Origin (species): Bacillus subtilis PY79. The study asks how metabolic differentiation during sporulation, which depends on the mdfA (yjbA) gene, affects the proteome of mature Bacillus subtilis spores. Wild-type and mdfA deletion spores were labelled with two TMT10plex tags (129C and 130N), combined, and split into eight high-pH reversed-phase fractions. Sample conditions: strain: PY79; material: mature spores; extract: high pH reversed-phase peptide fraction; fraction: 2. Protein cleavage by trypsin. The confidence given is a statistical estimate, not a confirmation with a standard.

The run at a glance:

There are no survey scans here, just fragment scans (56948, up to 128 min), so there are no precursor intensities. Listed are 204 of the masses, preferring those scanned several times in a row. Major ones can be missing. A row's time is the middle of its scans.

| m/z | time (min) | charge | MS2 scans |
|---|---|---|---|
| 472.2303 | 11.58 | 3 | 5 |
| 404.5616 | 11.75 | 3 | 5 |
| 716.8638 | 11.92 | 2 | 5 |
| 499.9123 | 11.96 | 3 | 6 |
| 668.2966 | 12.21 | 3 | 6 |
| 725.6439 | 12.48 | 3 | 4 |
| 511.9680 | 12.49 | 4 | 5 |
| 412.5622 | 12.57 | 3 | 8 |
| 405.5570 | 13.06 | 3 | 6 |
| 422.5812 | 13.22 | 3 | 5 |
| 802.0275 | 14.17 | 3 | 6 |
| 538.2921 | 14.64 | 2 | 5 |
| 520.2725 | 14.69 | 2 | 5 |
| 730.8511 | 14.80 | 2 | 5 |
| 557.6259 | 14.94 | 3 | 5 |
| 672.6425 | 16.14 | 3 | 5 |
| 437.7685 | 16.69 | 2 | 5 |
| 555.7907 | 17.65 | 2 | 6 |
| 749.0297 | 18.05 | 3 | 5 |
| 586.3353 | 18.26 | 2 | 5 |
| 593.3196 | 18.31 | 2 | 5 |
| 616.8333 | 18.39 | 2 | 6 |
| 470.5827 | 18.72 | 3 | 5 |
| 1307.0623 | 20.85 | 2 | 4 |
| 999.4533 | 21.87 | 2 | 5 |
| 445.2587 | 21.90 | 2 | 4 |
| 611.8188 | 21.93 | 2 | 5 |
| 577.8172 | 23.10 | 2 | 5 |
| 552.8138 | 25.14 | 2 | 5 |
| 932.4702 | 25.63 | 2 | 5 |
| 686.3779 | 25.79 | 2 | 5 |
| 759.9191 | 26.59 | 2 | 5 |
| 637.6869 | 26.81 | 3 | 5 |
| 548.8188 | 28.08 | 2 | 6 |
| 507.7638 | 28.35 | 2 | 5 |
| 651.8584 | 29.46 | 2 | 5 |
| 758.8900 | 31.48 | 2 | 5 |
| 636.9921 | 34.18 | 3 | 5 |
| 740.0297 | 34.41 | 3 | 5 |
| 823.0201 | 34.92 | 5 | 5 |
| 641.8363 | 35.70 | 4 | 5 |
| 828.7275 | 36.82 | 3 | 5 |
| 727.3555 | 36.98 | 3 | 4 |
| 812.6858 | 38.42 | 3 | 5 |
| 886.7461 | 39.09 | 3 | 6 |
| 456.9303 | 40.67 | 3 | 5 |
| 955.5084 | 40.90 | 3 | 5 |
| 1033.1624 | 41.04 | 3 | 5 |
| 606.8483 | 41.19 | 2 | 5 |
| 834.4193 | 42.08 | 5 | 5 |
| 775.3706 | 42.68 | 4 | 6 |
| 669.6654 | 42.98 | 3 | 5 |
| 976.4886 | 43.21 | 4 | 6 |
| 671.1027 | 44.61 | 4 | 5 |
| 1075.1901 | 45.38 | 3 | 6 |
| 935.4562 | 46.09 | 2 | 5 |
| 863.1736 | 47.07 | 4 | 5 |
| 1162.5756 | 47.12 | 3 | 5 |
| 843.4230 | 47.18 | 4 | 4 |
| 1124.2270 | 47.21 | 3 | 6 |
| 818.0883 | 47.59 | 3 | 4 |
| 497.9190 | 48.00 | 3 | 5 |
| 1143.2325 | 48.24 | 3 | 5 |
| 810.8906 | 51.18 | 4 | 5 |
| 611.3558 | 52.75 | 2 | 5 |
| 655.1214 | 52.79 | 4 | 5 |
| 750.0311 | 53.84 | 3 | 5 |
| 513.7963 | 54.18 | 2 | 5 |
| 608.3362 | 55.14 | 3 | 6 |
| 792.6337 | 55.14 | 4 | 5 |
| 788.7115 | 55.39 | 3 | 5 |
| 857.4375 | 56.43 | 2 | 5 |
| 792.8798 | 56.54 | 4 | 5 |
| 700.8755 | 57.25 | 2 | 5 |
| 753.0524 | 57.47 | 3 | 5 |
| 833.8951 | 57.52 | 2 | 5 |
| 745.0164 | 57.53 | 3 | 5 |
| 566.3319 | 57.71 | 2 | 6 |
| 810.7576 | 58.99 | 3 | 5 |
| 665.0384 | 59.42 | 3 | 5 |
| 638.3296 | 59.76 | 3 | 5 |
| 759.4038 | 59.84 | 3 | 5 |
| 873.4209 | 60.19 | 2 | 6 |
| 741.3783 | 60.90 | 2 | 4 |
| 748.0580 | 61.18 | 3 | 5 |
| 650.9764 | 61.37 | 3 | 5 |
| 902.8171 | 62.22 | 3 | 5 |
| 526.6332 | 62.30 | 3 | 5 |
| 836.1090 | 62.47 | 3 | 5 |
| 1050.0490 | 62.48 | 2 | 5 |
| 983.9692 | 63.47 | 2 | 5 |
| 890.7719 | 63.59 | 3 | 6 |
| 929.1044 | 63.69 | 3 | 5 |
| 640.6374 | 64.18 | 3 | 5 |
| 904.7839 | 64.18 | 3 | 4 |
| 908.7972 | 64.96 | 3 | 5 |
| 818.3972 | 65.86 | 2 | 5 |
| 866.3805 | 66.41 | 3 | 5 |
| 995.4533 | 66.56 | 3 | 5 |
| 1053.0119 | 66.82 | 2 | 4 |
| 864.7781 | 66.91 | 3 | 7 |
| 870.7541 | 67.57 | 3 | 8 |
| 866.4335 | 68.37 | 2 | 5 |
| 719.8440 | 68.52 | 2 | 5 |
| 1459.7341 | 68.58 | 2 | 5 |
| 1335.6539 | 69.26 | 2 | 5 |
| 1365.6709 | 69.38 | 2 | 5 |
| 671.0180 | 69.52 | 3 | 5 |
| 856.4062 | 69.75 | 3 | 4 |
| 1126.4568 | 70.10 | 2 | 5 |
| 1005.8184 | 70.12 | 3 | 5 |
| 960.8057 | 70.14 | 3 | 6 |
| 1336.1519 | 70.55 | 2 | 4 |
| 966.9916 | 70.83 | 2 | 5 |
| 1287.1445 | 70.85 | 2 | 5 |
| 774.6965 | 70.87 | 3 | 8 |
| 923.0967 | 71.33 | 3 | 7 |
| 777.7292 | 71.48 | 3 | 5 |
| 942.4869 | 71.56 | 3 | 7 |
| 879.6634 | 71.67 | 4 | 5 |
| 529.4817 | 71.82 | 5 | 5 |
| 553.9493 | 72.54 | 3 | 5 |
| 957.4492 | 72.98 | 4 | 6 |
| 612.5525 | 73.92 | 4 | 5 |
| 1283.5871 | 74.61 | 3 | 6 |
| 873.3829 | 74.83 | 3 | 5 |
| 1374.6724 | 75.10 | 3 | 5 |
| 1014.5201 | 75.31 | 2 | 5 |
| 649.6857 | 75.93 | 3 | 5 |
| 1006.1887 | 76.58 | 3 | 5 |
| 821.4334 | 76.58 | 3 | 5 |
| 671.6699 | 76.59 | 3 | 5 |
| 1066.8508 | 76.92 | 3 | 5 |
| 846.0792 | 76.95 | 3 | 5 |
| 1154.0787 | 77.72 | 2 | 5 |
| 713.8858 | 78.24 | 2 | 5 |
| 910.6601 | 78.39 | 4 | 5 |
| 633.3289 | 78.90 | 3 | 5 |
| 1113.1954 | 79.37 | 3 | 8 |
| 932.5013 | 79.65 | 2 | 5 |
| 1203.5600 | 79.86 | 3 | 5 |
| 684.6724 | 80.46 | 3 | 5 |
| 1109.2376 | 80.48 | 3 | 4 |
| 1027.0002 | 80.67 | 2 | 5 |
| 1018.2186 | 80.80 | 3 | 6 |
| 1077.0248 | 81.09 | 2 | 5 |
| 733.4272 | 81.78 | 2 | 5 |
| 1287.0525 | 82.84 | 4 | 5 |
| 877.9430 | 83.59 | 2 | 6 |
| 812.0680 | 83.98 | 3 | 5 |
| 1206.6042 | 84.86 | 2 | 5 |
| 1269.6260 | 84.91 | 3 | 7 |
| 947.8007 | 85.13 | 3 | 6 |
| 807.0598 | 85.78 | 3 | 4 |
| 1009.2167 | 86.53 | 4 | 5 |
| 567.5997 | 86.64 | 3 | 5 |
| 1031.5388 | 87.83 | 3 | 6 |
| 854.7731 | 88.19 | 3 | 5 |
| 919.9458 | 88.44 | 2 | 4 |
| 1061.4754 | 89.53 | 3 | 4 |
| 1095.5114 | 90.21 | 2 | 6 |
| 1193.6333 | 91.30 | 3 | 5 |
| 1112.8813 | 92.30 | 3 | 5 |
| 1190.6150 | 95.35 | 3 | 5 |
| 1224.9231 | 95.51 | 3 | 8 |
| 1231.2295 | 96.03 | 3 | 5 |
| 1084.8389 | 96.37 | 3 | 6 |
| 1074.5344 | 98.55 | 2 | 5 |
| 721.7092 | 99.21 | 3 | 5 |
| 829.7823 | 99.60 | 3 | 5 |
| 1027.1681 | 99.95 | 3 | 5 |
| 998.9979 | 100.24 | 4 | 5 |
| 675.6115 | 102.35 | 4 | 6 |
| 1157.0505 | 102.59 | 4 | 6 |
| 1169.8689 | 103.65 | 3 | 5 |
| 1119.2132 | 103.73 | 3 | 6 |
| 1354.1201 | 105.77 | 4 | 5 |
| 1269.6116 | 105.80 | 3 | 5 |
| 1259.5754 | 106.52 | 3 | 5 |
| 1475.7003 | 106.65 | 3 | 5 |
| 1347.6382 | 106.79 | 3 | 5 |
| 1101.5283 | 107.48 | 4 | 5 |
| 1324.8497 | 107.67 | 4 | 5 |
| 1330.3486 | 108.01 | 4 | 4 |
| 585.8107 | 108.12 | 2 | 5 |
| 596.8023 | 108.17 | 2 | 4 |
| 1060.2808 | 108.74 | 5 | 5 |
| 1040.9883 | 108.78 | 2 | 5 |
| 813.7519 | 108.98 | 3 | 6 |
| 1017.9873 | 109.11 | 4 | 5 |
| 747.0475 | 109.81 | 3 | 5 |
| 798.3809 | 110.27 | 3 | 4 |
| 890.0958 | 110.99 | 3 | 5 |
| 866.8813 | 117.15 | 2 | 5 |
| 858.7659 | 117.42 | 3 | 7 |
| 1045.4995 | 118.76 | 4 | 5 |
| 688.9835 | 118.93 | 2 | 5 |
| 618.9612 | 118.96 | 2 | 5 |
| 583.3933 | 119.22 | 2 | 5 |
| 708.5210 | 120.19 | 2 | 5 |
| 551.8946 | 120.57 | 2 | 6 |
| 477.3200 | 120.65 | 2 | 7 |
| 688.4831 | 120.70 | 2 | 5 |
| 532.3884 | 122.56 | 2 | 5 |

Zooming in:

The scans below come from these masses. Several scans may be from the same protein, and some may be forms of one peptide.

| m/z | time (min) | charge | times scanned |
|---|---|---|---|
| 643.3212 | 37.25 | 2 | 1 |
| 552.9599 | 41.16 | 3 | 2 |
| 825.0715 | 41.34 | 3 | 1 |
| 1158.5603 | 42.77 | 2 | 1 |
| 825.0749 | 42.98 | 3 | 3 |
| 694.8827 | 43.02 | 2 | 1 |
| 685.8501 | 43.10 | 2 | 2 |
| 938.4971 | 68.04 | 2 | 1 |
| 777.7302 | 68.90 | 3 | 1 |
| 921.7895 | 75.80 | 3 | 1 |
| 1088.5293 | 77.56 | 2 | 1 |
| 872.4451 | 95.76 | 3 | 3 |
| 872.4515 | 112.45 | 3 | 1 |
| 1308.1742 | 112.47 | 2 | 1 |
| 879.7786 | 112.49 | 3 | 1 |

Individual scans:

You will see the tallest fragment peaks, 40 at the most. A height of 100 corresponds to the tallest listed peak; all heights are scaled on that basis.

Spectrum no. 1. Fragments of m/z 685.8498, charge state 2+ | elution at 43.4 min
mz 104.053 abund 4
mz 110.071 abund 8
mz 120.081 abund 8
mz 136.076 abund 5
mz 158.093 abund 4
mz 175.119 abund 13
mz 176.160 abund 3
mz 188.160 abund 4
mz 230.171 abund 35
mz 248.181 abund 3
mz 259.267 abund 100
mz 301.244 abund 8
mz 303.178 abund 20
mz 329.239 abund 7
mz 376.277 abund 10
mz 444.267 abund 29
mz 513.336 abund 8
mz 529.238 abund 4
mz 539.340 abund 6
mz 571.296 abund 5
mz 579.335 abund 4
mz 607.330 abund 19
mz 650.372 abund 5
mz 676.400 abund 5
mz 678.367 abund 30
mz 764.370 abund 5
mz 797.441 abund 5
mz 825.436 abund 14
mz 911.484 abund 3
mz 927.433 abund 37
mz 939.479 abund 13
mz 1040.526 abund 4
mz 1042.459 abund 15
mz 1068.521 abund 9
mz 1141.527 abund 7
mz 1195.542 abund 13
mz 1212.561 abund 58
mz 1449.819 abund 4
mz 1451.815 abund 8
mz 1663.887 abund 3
ID: [+229.1629]-VDYAFNEQR
Match probability: 0.99
Peaks accounted for: {"927.43": "y7", "230.17": "intact tag", "678.37": "b4", "444.27": "b2", "303.18": "y2", "607.33": "b3", "1042.46": "y8", "825.44": "b5", "175.12": "y1", "939.48": "b6", "1068.52": "b7", "120.08": "immonium F", "301.24": "a1", "329.24": "b1", "797.44": "a5", "136.08": "immonium Y", "764.37": "y6", "650.37": "a4", "579.34": "a3", "529.24": "y4-NH3", "158.09": "y1-NH3", "1040.53": "a7", "911.48": "a6"}

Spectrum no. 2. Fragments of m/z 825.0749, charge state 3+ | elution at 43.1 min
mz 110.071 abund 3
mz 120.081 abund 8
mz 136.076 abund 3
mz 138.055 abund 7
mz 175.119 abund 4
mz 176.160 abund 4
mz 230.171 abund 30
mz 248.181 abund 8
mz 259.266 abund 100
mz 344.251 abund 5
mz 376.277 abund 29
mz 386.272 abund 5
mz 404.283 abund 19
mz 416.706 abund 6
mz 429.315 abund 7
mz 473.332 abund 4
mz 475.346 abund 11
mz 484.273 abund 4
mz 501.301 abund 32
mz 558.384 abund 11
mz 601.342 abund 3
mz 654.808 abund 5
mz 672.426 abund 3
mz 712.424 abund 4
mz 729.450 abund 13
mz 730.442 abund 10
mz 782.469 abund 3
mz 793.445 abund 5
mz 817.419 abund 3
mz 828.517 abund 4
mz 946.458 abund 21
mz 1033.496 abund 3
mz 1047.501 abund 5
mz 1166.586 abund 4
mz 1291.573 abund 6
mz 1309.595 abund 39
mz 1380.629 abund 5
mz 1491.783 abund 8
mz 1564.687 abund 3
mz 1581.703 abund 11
ID: [+229.1629]-RN[+0.9840]SEN[+0.9840]NTFDASNVGNM[+15.9949]VK[+229.1629]
Match probability: 0.90
Could also be: [+229.1629]-RN[+0.9840]SENN[+0.9840]TFDASNVGNM[+15.9949]VK[+229.1629] (0.10)
Localization is not certain.
Fragments explained for the leading candidate: {"1309.60": "b9", "501.30": "b2", "230.17": "intact tag", "376.28": "y1", "729.45": "y5-CH4SO", "475.35": "y2", "558.38": "y3-CH4SO", "1581.70": "b12", "120.08": "immonium F", "416.71": "b5(2+)", "1291.57": "b9-H2O", "386.27": "b1", "793.45": "y5", "1047.50": "b7", "1380.63": "b10", "828.52": "y6-CH4SO", "484.27": "b2-NH3", "672.43": "y4-CH4SO", "1564.69": "b12-NH3"}

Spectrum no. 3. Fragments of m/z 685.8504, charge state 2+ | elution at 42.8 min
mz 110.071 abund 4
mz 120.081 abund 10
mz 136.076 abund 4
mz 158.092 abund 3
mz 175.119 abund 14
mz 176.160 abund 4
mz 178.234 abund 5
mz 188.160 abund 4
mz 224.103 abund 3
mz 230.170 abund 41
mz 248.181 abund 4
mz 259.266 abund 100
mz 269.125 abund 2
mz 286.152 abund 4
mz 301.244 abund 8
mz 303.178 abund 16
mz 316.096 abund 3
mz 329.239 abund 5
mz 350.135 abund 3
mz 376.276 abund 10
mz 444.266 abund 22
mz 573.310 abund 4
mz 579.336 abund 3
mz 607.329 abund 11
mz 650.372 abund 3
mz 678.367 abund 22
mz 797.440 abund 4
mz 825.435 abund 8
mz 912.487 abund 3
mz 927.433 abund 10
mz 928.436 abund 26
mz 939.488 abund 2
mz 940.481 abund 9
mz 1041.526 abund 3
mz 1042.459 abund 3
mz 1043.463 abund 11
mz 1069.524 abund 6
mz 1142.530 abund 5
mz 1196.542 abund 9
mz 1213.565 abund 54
The same precursor as scan 1. Recurring here: scan 1's b2, b3, b4, b5, y1, y2, y7 and y8.
ID: [+229.1629]-VDYAFNEQR
Match probability: 0.99
Peaks accounted for: {"230.17": "intact tag", "444.27": "b2", "678.37": "b4", "303.18": "y2", "175.12": "y1", "607.33": "b3", "120.08": "immonium F", "927.43": "y7", "301.24": "a1", "825.44": "b5", "329.24": "b1", "286.15": "y2-NH3", "797.44": "a5", "136.08": "immonium Y", "650.37": "a4", "350.14": "internal DYA", "158.09": "y1-NH3", "579.34": "a3", "1042.46": "y8"}

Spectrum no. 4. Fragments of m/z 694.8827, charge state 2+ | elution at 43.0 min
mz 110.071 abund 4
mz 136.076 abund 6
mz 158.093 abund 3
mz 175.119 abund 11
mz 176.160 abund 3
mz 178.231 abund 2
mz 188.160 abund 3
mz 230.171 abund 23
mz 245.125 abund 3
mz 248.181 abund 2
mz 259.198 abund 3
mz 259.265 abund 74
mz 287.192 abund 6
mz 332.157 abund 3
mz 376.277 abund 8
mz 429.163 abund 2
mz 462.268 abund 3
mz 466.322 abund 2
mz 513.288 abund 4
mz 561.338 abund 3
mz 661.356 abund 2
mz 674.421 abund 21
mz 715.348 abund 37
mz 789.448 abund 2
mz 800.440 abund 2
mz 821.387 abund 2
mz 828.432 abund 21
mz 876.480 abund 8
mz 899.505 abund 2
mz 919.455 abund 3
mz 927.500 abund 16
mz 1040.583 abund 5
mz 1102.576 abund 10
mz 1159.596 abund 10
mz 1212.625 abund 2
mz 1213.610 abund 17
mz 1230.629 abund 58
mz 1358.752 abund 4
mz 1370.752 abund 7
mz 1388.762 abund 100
ID: [+229.1629]-GPESDIVLSSR
Match probability: 0.99
Peaks accounted for: {"1388.76": "precursor", "715.35": "b5", "230.17": "intact tag", "828.43": "b6", "674.42": "y6", "927.50": "b7", "175.12": "y1", "1102.58": "y10", "876.48": "y8", "287.19": "b1", "1040.58": "b8", "513.29": "b3", "158.09": "y1-NH3", "245.13": "y2-NH3", "259.20": "a1", "332.16": "y3-NH3", "561.34": "y5", "462.27": "y4", "429.16": "internal PESD", "789.45": "y7", "899.51": "a7", "800.44": "a6"}

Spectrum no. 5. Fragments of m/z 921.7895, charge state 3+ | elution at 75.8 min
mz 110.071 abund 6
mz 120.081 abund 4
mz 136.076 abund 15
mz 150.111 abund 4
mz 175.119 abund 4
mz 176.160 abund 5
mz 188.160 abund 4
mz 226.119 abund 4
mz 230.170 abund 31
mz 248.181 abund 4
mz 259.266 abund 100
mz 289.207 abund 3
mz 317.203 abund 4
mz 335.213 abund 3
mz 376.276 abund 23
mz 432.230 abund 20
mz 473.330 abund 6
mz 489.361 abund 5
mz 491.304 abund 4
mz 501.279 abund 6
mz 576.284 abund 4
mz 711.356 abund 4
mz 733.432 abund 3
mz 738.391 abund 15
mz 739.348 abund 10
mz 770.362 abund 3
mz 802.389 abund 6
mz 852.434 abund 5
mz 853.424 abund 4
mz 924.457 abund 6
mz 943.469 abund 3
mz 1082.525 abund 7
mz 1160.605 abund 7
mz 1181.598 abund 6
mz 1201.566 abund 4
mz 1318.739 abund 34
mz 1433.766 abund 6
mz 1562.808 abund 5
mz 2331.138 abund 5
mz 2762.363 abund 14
ID: [+229.1629]-SDGSYISFDEN[+0.9840]AC[+57.0215]VIIRDDK[+229.1629]
Match probability: 0.98
Peaks accounted for: {"1318.74": "y9", "230.17": "intact tag", "376.28": "y1", "432.23": "b2", "136.08": "immonium Y", "739.35": "b5", "1433.77": "y10", "1562.81": "y11", "852.43": "b6", "711.36": "a5", "576.28": "b4", "120.08": "immonium F", "1201.57": "b9", "317.20": "b1", "491.30": "y2", "289.21": "a1"}

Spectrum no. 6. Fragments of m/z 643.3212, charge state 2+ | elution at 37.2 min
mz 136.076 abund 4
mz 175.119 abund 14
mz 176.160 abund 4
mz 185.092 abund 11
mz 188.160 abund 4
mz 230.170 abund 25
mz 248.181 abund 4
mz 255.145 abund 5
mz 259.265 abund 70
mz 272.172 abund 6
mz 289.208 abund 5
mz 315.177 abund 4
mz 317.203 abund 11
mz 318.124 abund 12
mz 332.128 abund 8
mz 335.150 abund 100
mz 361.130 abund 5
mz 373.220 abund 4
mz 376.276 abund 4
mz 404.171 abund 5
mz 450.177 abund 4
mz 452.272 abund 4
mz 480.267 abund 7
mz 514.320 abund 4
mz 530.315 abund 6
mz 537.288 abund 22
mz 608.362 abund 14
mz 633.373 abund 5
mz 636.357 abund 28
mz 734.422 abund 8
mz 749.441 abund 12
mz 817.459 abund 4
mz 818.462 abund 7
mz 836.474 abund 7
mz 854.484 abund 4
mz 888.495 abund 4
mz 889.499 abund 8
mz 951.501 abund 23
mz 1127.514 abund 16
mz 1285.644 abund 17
ID: [+229.1629]-SYGVLSN[+0.9840]C[+57.0215]R
Match probability: 0.99
Peaks accounted for: {"335.15": "y2", "636.36": "b4", "230.17": "intact tag", "951.50": "b7", "537.29": "b3", "1285.64": "precursor", "175.12": "y1", "608.36": "a4", "318.12": "y2-NH3", "749.44": "b5", "317.20": "b1", "818.46": "b6-H2O", "480.27": "b2", "836.47": "b6", "289.21": "a1", "452.27": "a2", "136.08": "immonium Y", "450.18": "y3"}

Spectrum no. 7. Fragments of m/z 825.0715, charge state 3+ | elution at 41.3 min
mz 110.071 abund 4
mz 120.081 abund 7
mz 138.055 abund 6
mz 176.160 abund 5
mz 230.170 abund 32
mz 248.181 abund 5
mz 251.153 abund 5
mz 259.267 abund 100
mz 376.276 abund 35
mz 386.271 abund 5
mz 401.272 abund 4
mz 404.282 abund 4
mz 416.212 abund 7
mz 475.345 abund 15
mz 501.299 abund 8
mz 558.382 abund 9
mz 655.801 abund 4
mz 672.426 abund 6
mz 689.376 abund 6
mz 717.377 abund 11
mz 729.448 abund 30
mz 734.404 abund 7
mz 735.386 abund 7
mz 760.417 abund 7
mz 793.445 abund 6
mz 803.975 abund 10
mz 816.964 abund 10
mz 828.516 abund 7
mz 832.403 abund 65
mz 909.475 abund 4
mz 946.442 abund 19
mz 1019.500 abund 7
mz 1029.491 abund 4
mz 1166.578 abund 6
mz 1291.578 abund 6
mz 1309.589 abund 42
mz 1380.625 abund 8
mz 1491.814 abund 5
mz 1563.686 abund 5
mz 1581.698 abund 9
Same precursor as scan 2, but 2 min earlier. Shared peaks include that scan's b1, b2, b9, b10, b12, y1, y2 and y5.
ID: [+229.1629]-RN[+0.9840]SEN[+0.9840]NTFDASNVGNM[+15.9949]VK[+229.1629]
Match probability: 0.55
Could also be: [+229.1629]-RN[+0.9840]SENN[+0.9840]TFDASNVGNM[+15.9949]VK[+229.1629] (0.45)
Localization is not certain.
Fragments explained for the leading candidate: {"832.40": "b5", "1309.59": "b9", "376.28": "y1", "230.17": "intact tag", "729.45": "y5-CH4SO", "946.44": "b6", "475.35": "y2", "717.38": "b4", "1581.70": "b12", "558.38": "y3-CH4SO", "501.30": "b2", "1380.63": "b10", "828.52": "y6-CH4SO", "120.08": "immonium F", "689.38": "a4", "793.45": "y5", "1291.58": "b9-H2O", "672.43": "y4-CH4SO", "251.15": "b2(2+)", "1563.69": "b12-H2O", "386.27": "b1"}

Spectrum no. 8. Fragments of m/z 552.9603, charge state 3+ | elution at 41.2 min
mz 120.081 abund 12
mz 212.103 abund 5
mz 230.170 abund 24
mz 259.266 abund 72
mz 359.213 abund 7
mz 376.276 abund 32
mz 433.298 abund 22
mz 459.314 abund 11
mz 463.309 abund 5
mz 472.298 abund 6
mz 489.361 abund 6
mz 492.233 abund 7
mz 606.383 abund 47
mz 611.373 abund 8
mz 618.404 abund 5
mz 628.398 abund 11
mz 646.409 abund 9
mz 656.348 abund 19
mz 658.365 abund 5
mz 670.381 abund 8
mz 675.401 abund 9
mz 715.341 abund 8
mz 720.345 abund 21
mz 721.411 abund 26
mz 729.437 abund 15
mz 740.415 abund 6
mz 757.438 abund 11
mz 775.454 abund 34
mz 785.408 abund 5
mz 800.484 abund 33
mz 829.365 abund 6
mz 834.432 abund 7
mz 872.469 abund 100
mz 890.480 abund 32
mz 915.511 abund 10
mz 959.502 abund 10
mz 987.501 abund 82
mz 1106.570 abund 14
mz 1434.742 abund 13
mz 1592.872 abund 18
ID: [+229.1629]-ELREN[+0.9840]N[+0.9840]FM[+15.9949]K[+229.1629]
Match probability: 0.99
Peaks accounted for: {"872.47": "b5", "987.50": "b6", "606.38": "y3-CH4SO", "376.28": "y1", "721.41": "y4-CH4SO", "230.17": "intact tag", "120.08": "immonium F", "628.40": "b3", "459.31": "y2-CH4SO", "757.44": "b4", "959.50": "a6", "670.38": "y3", "611.37": "b3-NH3", "359.21": "b1", "740.42": "b4-NH3", "472.30": "b2", "785.41": "y4"}

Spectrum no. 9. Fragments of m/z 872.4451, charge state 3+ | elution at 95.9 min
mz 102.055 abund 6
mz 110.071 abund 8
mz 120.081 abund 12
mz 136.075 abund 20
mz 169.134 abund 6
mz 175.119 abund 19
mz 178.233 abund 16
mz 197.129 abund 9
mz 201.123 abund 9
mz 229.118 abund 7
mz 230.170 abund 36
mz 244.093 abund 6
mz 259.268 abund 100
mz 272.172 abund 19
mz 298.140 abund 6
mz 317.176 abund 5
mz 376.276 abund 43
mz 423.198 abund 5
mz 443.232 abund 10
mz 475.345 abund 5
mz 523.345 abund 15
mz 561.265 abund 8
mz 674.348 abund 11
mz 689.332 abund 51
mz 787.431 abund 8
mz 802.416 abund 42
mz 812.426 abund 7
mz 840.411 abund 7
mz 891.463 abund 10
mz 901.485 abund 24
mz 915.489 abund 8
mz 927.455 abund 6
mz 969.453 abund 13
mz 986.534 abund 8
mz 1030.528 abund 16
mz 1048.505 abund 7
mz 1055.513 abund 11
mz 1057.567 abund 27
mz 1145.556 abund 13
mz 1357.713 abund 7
ID: [+229.1629]-SEQDIVEDLNSVAAQLIEQER
Match probability: 0.90
Peaks accounted for: {"689.33": "b4", "802.42": "b5", "230.17": "intact tag", "1057.57": "y9", "901.49": "b6", "175.12": "y1", "1030.53": "b7", "1145.56": "b8", "674.35": "y5", "561.27": "y4", "915.49": "y7", "787.43": "y6", "986.53": "y8", "1357.71": "y12", "102.06": "immonium E"}

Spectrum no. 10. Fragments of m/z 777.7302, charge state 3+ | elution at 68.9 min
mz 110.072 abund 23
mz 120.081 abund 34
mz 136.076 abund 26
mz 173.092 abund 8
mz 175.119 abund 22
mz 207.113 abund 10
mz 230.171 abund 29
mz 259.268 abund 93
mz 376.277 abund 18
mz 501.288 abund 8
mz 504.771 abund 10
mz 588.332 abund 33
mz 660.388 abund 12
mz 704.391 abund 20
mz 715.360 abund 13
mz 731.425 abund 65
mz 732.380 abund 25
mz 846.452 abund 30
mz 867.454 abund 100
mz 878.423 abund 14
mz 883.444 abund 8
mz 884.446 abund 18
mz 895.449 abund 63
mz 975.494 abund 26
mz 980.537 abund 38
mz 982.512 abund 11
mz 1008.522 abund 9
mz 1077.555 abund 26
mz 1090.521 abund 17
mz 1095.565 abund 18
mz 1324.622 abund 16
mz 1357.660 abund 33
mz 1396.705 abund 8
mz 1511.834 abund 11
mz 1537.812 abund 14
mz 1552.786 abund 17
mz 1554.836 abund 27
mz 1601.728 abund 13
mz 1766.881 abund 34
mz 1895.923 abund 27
ID: [+229.1629]-RSDGSYISFDENAC[+57.0215]VIIR
Match probability: 0.90
Peaks accounted for: {"867.45": "a6", "731.43": "y6", "895.45": "b6", "120.08": "immonium F", "1357.66": "b10", "588.33": "b3", "230.17": "intact tag", "1077.56": "b8-H2O", "136.08": "immonium Y", "732.38": "b5", "175.12": "y1", "704.39": "a5", "1095.57": "b8", "878.42": "b6-NH3", "715.36": "b5-NH3", "660.39": "y5", "504.77": "b7(2+)"}

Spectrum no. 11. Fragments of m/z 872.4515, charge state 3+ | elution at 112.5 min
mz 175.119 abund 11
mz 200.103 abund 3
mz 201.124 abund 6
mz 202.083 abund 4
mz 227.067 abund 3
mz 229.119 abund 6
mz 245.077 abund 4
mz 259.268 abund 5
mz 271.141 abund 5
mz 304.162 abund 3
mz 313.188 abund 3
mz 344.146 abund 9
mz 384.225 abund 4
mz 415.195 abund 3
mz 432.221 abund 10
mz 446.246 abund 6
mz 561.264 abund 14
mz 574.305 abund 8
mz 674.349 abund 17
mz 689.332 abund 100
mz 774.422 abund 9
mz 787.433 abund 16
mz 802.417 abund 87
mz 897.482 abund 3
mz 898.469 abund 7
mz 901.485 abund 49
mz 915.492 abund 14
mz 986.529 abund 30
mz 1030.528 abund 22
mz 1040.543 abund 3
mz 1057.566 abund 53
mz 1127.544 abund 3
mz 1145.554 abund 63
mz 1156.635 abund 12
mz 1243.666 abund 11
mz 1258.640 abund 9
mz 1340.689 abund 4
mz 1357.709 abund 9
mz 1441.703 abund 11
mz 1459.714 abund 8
The same precursor as scan 9, but 17 min later. Shared peaks include that scan's y1, y4, y5, y6, y7, y8, y9 and y12.
ID: [+229.1629]-SEQDIVEDLNSVAAQLIEQER
Match probability: 0.99
Peaks accounted for: {"689.33": "b4", "802.42": "b5", "1145.55": "b8", "1057.57": "y9", "901.49": "b6", "986.53": "y8", "1030.53": "b7", "674.35": "y5", "787.43": "y6", "915.49": "y7", "561.26": "y4", "1156.64": "y10", "1243.67": "y11", "1441.70": "b11-H2O", "175.12": "y1", "432.22": "y3", "1258.64": "b9", "1357.71": "y12", "774.42": "a5", "344.15": "internal VED", "574.31": "b3", "1459.71": "b11", "898.47": "y7-NH3", "446.25": "b2", "201.12": "internal DI-CO", "229.12": "internal DI", "271.14": "internal AAQ", "202.08": "internal NS", "245.08": "internal ED", "1340.69": "y12-NH3", "384.23": "internal AAQL", "1040.54": "y9-NH3", "304.16": "y2", "200.10": "internal AQ", "415.20": "y3-NH3", "1127.54": "b8-H2O", "313.19": "internal AQL", "227.07": "internal ED-H2O", "897.48": "y7-H2O"}

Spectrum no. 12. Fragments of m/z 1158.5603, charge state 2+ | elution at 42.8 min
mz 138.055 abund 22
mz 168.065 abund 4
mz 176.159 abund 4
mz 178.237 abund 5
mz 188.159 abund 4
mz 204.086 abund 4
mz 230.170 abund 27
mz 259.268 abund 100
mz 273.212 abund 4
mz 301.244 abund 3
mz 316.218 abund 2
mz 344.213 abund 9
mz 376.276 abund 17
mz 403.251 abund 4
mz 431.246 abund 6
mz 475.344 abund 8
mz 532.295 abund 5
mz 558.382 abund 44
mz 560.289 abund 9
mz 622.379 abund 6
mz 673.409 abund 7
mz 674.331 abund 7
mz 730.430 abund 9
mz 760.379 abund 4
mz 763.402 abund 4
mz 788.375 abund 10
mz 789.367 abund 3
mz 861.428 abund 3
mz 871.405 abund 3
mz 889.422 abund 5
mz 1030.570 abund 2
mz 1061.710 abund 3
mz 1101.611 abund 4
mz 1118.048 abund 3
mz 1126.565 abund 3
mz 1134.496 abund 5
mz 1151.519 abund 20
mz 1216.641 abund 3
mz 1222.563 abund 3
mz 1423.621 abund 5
Compared with scan 2, this peptide measures about 157.10 Da lighter. Shared peaks include scan 2's y1 and y2. Moved by the same mass: that scan's b2 to 344.21 (b1 here).
ID: [+229.1629]-NSENNTFDASNVGN[+0.9840]M[+15.9949]VK[+229.1629]
Match probability: 0.80
Peaks accounted for: {"558.38": "y3-CH4SO", "230.17": "intact tag", "1151.52": "b8", "376.28": "y1", "788.38": "b5", "730.43": "y5-CH4SO", "344.21": "b1", "560.29": "b3", "475.34": "y2", "673.41": "y4-CH4SO", "674.33": "b4", "431.25": "b2", "622.38": "y3", "532.30": "a3", "889.42": "b6", "1134.50": "b8-NH3", "1423.62": "b11", "403.25": "a2", "1101.61": "y9-CH4SO", "760.38": "a5", "861.43": "a6", "1126.57": "precursor-CH4SO(2+)", "871.41": "b6-H2O", "1222.56": "b9", "1216.64": "y10-CH4SO", "1030.57": "y8-CH4SO", "316.22": "a1"}

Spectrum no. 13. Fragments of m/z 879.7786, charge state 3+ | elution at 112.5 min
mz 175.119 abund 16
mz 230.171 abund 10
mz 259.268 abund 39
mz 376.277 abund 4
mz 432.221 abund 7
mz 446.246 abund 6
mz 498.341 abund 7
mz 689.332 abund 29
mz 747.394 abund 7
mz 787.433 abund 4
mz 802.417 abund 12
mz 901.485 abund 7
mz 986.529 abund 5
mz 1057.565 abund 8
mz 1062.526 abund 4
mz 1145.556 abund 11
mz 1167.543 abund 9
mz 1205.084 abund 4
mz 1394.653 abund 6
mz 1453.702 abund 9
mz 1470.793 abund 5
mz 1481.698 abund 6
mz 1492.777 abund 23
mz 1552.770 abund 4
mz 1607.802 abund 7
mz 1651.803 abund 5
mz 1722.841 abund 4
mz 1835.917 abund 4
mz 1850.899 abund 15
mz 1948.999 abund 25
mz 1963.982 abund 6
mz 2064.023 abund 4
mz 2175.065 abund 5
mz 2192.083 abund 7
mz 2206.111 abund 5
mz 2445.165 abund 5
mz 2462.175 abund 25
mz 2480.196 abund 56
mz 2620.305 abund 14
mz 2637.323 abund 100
Relative to scan 11, this peptide measures about 21.98 Da heavier. The peaks in common include scan 11's b4, b5, b6, y1, y3, y6, y8 and y9. Moved by the same mass: scan 11's b8 to 1167.54, b11 to 1481.70.
ID: [+229.1629]-SEQDIVEDLNSVAAQLIEQER with a sodium ion in place of a proton (+21.982 Da) (unlocalised)
Match probability: 0.90
Peaks accounted for: {"2637.32": "precursor", "689.33": "b4", "1949.00": "y17", "175.12": "y1", "1850.90": "b15", "802.42": "b5", "230.17": "intact tag", "1167.54": "b8", "1453.70": "a11", "1057.57": "y9", "2192.08": "y19", "1607.80": "y14", "901.49": "b6", "432.22": "y3", "1963.98": "b16", "1481.70": "b11", "1394.65": "b10", "446.25": "b2", "2206.11": "b18", "1470.79": "y13", "2175.07": "y19-NH3", "986.53": "y8", "1651.80": "b13", "2064.02": "y18", "1835.92": "y16", "787.43": "y6", "1722.84": "b14"}

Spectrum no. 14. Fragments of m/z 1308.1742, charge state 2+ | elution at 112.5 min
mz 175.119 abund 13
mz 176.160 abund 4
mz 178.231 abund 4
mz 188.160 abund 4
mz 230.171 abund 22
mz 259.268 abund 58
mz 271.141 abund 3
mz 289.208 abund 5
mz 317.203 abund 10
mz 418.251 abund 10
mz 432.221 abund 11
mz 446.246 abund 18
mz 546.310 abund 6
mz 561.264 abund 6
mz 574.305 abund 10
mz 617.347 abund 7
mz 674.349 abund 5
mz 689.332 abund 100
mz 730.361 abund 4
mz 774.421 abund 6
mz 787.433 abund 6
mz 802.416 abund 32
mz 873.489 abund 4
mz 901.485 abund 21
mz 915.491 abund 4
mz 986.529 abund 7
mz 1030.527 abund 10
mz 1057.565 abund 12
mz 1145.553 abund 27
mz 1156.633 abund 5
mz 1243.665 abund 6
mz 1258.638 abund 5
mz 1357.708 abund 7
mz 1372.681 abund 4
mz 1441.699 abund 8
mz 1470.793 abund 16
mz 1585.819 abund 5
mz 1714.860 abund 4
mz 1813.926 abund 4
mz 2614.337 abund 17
The same neutral mass as scan 11, in a different charge state and at about the same time. Recurring here: scan 11's y5, y6, y7, y8, y9, y10, y11 and y12.
ID: [+229.1629]-SEQDIVEDLNSVAAQLIEQER
Match probability: 0.99
Peaks accounted for: {"689.33": "b4", "802.42": "b5", "1145.55": "b8", "230.17": "intact tag", "901.49": "b6", "446.25": "b2", "1470.79": "y13", "175.12": "y1", "1057.57": "y9", "432.22": "y3", "317.20": "b1", "418.25": "a2", "574.31": "b3", "1030.53": "b7", "1441.70": "b11-H2O", "986.53": "y8", "1357.71": "y12", "787.43": "y6", "1243.67": "y11", "774.42": "a5", "561.26": "y4", "546.31": "a3", "289.21": "a1", "674.35": "y5", "1258.64": "b9", "1156.63": "y10", "1585.82": "y14", "915.49": "y7", "1372.68": "b10", "873.49": "a6", "1714.86": "y15", "1813.93": "y16", "271.14": "internal AAQ"}

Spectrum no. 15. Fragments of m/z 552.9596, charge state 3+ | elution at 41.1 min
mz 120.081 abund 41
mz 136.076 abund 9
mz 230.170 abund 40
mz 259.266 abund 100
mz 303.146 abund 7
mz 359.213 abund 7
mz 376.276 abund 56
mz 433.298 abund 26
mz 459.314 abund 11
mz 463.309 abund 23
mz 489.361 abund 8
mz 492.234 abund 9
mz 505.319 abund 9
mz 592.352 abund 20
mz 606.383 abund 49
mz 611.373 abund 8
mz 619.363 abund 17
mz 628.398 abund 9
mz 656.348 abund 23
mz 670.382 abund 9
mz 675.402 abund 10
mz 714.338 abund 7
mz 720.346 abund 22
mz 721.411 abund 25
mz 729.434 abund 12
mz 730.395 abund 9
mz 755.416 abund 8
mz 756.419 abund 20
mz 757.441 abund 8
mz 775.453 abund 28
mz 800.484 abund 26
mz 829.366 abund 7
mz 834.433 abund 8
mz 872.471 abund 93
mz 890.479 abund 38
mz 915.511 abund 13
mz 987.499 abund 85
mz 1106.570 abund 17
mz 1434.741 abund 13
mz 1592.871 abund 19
The same precursor as scan 8 and at about the same time. Recurring here: scan 8's b1, b3, b4, b5, b6, y1 and y3.
ID: [+229.1629]-ELREN[+0.9840]N[+0.9840]FM[+15.9949]K[+229.1629]
Match probability: 0.99
Peaks accounted for: {"872.47": "b5", "987.50": "b6", "376.28": "y1", "606.38": "y3-CH4SO", "120.08": "immonium F", "230.17": "intact tag", "721.41": "y4-CH4SO", "459.31": "y2-CH4SO", "628.40": "b3", "670.38": "y3", "611.37": "b3-NH3", "757.44": "b4", "359.21": "b1"}

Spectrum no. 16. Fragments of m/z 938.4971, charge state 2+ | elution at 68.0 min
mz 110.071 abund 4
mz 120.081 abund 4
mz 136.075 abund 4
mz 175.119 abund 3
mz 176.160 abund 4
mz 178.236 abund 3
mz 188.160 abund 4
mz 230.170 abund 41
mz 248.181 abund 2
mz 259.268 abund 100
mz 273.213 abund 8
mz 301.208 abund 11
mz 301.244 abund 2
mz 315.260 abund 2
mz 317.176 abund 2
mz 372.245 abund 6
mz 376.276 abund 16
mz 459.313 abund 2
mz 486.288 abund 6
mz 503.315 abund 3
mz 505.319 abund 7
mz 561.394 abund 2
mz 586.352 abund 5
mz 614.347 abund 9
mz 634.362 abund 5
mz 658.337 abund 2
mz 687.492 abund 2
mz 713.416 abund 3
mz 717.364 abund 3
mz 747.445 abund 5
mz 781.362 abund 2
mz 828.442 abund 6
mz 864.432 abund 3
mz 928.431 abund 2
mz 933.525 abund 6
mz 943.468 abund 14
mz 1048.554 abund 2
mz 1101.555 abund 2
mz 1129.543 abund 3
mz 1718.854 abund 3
ID: [+229.1629]-AANQVDDWIEEK[+229.1629]
Match probability: 0.99
Peaks accounted for: {"230.17": "intact tag", "376.28": "y1", "943.47": "b7", "301.21": "b1", "614.35": "b4", "273.21": "a1", "505.32": "y2", "486.29": "b3", "372.25": "b2", "828.44": "b6", "933.53": "y5", "634.36": "y3", "747.45": "y4", "586.35": "a4", "1129.54": "b8", "713.42": "b5", "1101.56": "a8", "1048.55": "y6"}

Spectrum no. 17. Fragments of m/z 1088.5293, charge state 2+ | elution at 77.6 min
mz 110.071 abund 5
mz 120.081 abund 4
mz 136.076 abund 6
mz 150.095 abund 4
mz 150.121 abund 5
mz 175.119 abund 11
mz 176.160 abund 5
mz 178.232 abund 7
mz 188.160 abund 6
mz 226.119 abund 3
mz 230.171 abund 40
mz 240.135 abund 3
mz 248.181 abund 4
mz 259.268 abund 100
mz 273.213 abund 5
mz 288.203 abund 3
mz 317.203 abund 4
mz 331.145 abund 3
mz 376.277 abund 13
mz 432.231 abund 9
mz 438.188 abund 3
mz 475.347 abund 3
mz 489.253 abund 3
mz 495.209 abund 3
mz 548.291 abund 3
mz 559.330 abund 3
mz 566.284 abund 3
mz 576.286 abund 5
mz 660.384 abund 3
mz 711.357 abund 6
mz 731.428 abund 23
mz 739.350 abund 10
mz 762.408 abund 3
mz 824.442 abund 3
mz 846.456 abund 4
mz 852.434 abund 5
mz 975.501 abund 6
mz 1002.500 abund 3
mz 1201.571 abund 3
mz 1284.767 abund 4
Compared with scan 5, this peptide measures about 587.30 Da lighter. Recurring here: that scan's b1, b2, b4, b5, b6 and b9. Moved by the same mass: that scan's y9 to 731.43 (y6 here), y10 to 846.46 (y7 here), y11 to 975.50 (y8 here).
ID: [+229.1629]-SDGSYISFDEN[+0.9840]AC[+57.0215]VIIR
Match probability: 0.90
Peaks accounted for: {"230.17": "intact tag", "731.43": "y6", "175.12": "y1", "739.35": "b5", "432.23": "b2", "975.50": "y8", "136.08": "immonium Y", "711.36": "a5", "852.43": "b6", "576.29": "b4", "317.20": "b1", "846.46": "y7", "120.08": "immonium F", "331.15": "internal AC[+57.0215]V", "288.20": "y2", "1201.57": "b9", "548.29": "a4", "489.25": "b3", "824.44": "a6", "660.38": "y5"}

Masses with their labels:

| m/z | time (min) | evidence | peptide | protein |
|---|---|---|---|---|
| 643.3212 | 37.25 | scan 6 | [+229.1629]-SYGVLSN[+0.9840]C[+57.0215]R | mcsB |
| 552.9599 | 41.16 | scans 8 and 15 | [+229.1629]-ELREN[+0.9840]N[+0.9840]FM[+15.9949]K[+229.1629] | rplN |
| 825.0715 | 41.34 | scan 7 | [+229.1629]-RN[+0.9840]SEN[+0.9840]NTFDASNVGNM[+15.9949]VK[+229.1629] (site uncertain) | yhcM |
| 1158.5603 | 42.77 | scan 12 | [+229.1629]-NSENNTFDASNVGN[+0.9840]M[+15.9949]VK[+229.1629] (uncertain) | yhcM, if the peptide is right |
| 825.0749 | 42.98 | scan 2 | [+229.1629]-RN[+0.9840]SEN[+0.9840]NTFDASNVGNM[+15.9949]VK[+229.1629] (site uncertain) | yhcM |
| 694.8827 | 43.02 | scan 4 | [+229.1629]-GPESDIVLSSR | mcsB |
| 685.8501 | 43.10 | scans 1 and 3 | [+229.1629]-VDYAFNEQR | mcsB |
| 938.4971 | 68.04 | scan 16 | [+229.1629]-AANQVDDWIEEK[+229.1629] | mcsB |
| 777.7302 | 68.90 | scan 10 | [+229.1629]-RSDGSYISFDENAC[+57.0215]VIIR | rplN |
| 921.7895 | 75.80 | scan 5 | [+229.1629]-SDGSYISFDEN[+0.9840]AC[+57.0215]VIIRDDK[+229.1629] | rplN |
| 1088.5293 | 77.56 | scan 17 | [+229.1629]-SDGSYISFDEN[+0.9840]AC[+57.0215]VIIR | rplN |
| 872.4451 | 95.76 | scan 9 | [+229.1629]-SEQDIVEDLNSVAAQLIEQER | mcsB |
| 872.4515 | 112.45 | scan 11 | [+229.1629]-SEQDIVEDLNSVAAQLIEQER | mcsB |
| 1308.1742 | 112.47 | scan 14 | [+229.1629]-SEQDIVEDLNSVAAQLIEQER | mcsB |
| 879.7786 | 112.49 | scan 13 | [+229.1629]-SEQDIVEDLNSVAAQLIEQER plus a sodium ion in place of a proton (+21.982 Da), site not determined | mcsB |

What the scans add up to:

- Scans 1, 3, 4, 6, 9, 11, 13, 14 and 16: 5 peptides of Protein-arginine kinase (mcsB, P37570). These scans cover residues 19-29, 141-161, 232-252 and 273-281 of its 363 residues.
- Scans 5, 8, 10, 15 and 17: 4 peptides of Large ribosomal subunit protein uL14 (rplN, P12875). These scans cover residues 71-91 and 105-113 of its 122 residues.